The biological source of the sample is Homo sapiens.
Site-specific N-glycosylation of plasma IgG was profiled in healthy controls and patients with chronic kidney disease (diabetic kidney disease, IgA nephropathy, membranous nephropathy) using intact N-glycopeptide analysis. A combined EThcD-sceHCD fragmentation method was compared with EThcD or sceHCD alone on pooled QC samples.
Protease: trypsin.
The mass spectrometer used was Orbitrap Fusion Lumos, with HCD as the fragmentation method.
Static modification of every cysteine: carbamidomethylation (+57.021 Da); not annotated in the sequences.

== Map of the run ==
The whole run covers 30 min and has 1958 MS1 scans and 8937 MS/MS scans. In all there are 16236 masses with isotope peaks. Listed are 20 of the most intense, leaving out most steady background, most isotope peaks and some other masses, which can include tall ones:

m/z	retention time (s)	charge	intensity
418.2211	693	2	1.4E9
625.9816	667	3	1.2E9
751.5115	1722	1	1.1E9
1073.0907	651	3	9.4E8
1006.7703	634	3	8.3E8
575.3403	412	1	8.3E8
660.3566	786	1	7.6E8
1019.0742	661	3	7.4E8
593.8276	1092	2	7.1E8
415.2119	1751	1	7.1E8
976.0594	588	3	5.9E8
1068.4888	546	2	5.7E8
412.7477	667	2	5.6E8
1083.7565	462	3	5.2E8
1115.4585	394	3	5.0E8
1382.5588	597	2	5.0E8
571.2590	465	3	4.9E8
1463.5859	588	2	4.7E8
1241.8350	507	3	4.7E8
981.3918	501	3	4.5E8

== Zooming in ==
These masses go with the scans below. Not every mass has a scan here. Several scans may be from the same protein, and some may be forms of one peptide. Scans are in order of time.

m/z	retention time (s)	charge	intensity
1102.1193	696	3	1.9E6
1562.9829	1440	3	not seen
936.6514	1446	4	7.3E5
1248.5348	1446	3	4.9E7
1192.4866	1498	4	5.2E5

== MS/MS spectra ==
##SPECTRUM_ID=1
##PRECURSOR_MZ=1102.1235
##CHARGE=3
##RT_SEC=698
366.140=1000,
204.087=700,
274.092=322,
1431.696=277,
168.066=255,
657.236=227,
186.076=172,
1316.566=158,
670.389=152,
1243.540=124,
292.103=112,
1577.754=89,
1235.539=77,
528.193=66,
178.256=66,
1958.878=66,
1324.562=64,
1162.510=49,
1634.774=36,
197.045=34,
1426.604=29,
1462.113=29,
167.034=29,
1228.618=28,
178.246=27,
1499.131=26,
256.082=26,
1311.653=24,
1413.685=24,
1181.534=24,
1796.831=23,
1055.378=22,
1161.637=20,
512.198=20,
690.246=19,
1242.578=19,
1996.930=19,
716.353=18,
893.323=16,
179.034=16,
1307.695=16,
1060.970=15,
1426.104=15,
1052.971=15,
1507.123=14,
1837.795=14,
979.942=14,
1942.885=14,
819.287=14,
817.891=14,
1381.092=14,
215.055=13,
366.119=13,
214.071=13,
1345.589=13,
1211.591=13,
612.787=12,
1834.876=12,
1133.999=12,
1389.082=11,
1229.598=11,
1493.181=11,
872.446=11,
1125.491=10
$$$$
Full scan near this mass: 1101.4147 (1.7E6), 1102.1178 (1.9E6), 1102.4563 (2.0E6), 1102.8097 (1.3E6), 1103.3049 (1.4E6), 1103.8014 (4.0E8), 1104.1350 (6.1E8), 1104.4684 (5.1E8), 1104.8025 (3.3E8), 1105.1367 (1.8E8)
Assignments:
- 168.066: HexNAc-2H2O oxonium
- 186.076: HexNAc-H2O oxonium
- 204.087: HexNAc oxonium
- 274.092: NeuAc-H2O oxonium
- 292.103: NeuAc oxonium
- 366.140: HexHexNAc oxonium
- 528.193: Hex2HexNAc oxonium
- 657.236: HexHexNAcNeuAc oxonium
- 670.389: y6
- 716.353: Y1 2+
- 817.891: Y2 2+
- 872.446: y8
- 979.942: Y4 2+
- 1060.970: Y5 2+
- 1228.618: Y0
- 1431.696: Y1
- 1634.774: Y2
- 1796.831: Y3
- 1958.878: Y4
Proposed peptide: ENISDPTSPLR, glycosylated (about 2076 Da of glycan, composition uncertain)
Certainty: 0.90
Protein: Immunoglobulin J chain (JCHAIN, P01591)

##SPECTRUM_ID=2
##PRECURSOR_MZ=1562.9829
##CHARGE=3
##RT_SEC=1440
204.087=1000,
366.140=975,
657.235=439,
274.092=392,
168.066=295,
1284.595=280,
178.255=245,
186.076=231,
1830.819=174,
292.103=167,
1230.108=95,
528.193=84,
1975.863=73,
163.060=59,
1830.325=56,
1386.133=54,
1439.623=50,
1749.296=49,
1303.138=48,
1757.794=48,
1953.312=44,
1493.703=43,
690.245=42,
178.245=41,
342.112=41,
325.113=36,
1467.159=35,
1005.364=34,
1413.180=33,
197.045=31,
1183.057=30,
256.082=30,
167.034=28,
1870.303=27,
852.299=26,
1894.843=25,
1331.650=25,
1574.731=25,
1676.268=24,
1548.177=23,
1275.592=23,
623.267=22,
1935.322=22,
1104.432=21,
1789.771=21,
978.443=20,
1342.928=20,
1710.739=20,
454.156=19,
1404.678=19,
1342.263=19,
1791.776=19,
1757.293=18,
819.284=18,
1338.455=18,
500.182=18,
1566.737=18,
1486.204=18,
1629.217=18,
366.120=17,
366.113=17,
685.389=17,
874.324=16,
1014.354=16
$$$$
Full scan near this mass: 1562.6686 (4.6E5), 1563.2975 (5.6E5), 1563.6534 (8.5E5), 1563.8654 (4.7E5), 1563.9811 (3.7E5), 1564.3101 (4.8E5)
Assignments:
- 168.066: HexNAc-2H2O oxonium
- 186.076: HexNAc-H2O oxonium
- 204.087: HexNAc oxonium
- 274.092: NeuAc-H2O oxonium
- 292.103: NeuAc oxonium
- 342.112: y2
- 366.140: HexHexNAc oxonium
- 500.182: y4
- 528.193: Hex2HexNAc oxonium
- 657.235: HexHexNAcNeuAc oxonium
- 685.389: b7
- 874.324: y8
- 978.443: Y3 3+
- 1005.364: y9
- 1104.432: y10
- 1183.057: Y0 2+
- 1284.595: Y1 2+
- 1386.133: Y2 2+
- 1467.159: Y3 2+
- 1548.177: Y4 2+
- 1629.217: Y5 2+
- 1894.843: y17
Proposed peptide: STGKPTLYN(HexNAc6Hex5NeuAc1)VSLVMSDTAGTCY via the M+2 peak
Certainty: 0.90
Protein: Immunoglobulin mu heavy chain (P0DOX6)

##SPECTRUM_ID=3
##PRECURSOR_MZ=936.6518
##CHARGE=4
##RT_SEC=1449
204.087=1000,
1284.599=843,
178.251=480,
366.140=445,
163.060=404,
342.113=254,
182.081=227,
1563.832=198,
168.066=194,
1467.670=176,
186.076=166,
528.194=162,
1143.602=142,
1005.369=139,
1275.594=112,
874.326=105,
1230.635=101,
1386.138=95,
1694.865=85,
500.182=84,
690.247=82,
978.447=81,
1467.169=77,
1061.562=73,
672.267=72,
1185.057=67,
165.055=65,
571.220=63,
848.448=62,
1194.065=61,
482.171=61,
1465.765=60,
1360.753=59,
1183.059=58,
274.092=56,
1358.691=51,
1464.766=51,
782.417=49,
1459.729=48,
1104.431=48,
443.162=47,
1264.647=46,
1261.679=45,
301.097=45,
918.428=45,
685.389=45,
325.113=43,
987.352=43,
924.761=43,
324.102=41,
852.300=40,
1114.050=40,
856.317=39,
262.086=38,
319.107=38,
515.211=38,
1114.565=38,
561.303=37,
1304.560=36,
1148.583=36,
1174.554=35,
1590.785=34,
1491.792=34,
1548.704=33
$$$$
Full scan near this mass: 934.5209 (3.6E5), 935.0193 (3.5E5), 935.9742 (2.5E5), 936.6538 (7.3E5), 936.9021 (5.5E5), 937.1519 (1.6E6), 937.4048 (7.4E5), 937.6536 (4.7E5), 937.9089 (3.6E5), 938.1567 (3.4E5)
Assignments:
- 168.066: HexNAc-2H2O oxonium
- 182.081: y1
- 186.076: HexNAc-H2O oxonium
- 204.087: HexNAc oxonium
- 262.086: TC internal
- 301.097: GTC-H2O internal
- 319.107: GTC internal
- 324.102: y2-H2O
- 342.113: y2
- 366.140: HexHexNAc oxonium
- 443.162: y3
- 482.171: y4-H2O
- 500.182: y4
- 528.194: Hex2HexNAc oxonium
- 571.220: y5
- 672.267: y6
- 685.389: b7
- 848.448: b8
- 856.317: y8-H2O
- 874.326: y8
- 978.447: Y3 3+
- 987.352: y9-H2O
- 1005.369: y9
- 1061.562: b10
- 1104.431: y10
- 1183.059: Y0 2+
- 1261.679: b12
- 1284.599: Y1 2+
- 1304.560: y12
- 1360.753: b13
- 1386.138: Y2 2+
- 1467.169: Y3 2+
- 1467.670: Y3 2+ M+1
- 1491.792: b14
Proposed peptide: STGKPTLYNVSLVMSDTAGTCY carrying about 1378 Da of N-glycan of unsettled composition
Certainty: 0.90
Protein: Immunoglobulin mu heavy chain (P0DOX6)

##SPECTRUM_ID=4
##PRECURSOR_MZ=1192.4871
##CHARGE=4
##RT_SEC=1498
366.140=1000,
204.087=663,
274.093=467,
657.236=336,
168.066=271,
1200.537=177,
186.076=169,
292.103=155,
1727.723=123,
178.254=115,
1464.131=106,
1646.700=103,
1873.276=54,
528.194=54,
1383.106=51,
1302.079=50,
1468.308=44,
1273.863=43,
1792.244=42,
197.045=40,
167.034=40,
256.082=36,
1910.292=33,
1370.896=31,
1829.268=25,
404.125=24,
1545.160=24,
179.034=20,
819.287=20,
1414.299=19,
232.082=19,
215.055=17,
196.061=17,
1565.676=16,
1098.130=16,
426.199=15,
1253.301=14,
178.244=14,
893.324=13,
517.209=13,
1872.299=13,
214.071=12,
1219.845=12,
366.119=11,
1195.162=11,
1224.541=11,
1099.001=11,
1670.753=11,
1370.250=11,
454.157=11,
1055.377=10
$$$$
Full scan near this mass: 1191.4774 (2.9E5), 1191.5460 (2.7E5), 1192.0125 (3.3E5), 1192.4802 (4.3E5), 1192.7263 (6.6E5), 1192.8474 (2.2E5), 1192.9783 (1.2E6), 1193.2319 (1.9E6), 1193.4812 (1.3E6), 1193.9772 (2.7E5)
Assignments: none made
Proposed peptide: unknown

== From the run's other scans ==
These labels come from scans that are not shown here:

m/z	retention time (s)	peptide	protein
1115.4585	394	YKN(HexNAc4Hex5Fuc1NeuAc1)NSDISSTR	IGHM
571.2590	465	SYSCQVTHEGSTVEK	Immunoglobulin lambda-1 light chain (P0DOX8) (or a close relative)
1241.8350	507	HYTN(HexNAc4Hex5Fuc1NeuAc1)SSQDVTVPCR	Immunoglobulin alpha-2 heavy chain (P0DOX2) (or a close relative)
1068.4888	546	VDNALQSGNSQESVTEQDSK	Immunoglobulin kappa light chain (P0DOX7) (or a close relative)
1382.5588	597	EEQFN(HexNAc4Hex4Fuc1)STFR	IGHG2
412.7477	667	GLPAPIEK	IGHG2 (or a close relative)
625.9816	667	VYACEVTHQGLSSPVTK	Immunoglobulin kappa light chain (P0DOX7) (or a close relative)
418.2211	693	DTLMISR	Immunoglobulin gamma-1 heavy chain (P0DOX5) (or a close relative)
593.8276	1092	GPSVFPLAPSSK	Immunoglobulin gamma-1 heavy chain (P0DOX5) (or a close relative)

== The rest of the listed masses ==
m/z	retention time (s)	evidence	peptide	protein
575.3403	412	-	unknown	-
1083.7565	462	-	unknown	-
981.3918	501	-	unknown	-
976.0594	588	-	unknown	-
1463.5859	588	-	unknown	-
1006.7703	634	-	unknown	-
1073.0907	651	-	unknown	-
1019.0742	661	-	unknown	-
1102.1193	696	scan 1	ENISDPTSPLR plus an N-glycan near 2076 Da; its composition is open	JCHAIN
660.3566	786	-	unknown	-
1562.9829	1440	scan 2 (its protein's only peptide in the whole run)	STGKPTLYN(HexNAc6Hex5NeuAc1)VSLVMSDTAGTCY via the M+2 peak	Immunoglobulin mu heavy chain (P0DOX6) (rests on one peptide)
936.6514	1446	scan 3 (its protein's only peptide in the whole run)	STGKPTLYNVSLVMSDTAGTCY plus an N-glycan near 1378 Da; its composition is open	Immunoglobulin mu heavy chain (P0DOX6) (rests on one peptide)
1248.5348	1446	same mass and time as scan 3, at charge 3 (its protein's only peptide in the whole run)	STGKPTLYNVSLVMSDTAGTCY plus an N-glycan near 1378 Da; its composition is open	Immunoglobulin mu heavy chain (P0DOX6) (rests on one peptide)
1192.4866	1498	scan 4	unknown	-
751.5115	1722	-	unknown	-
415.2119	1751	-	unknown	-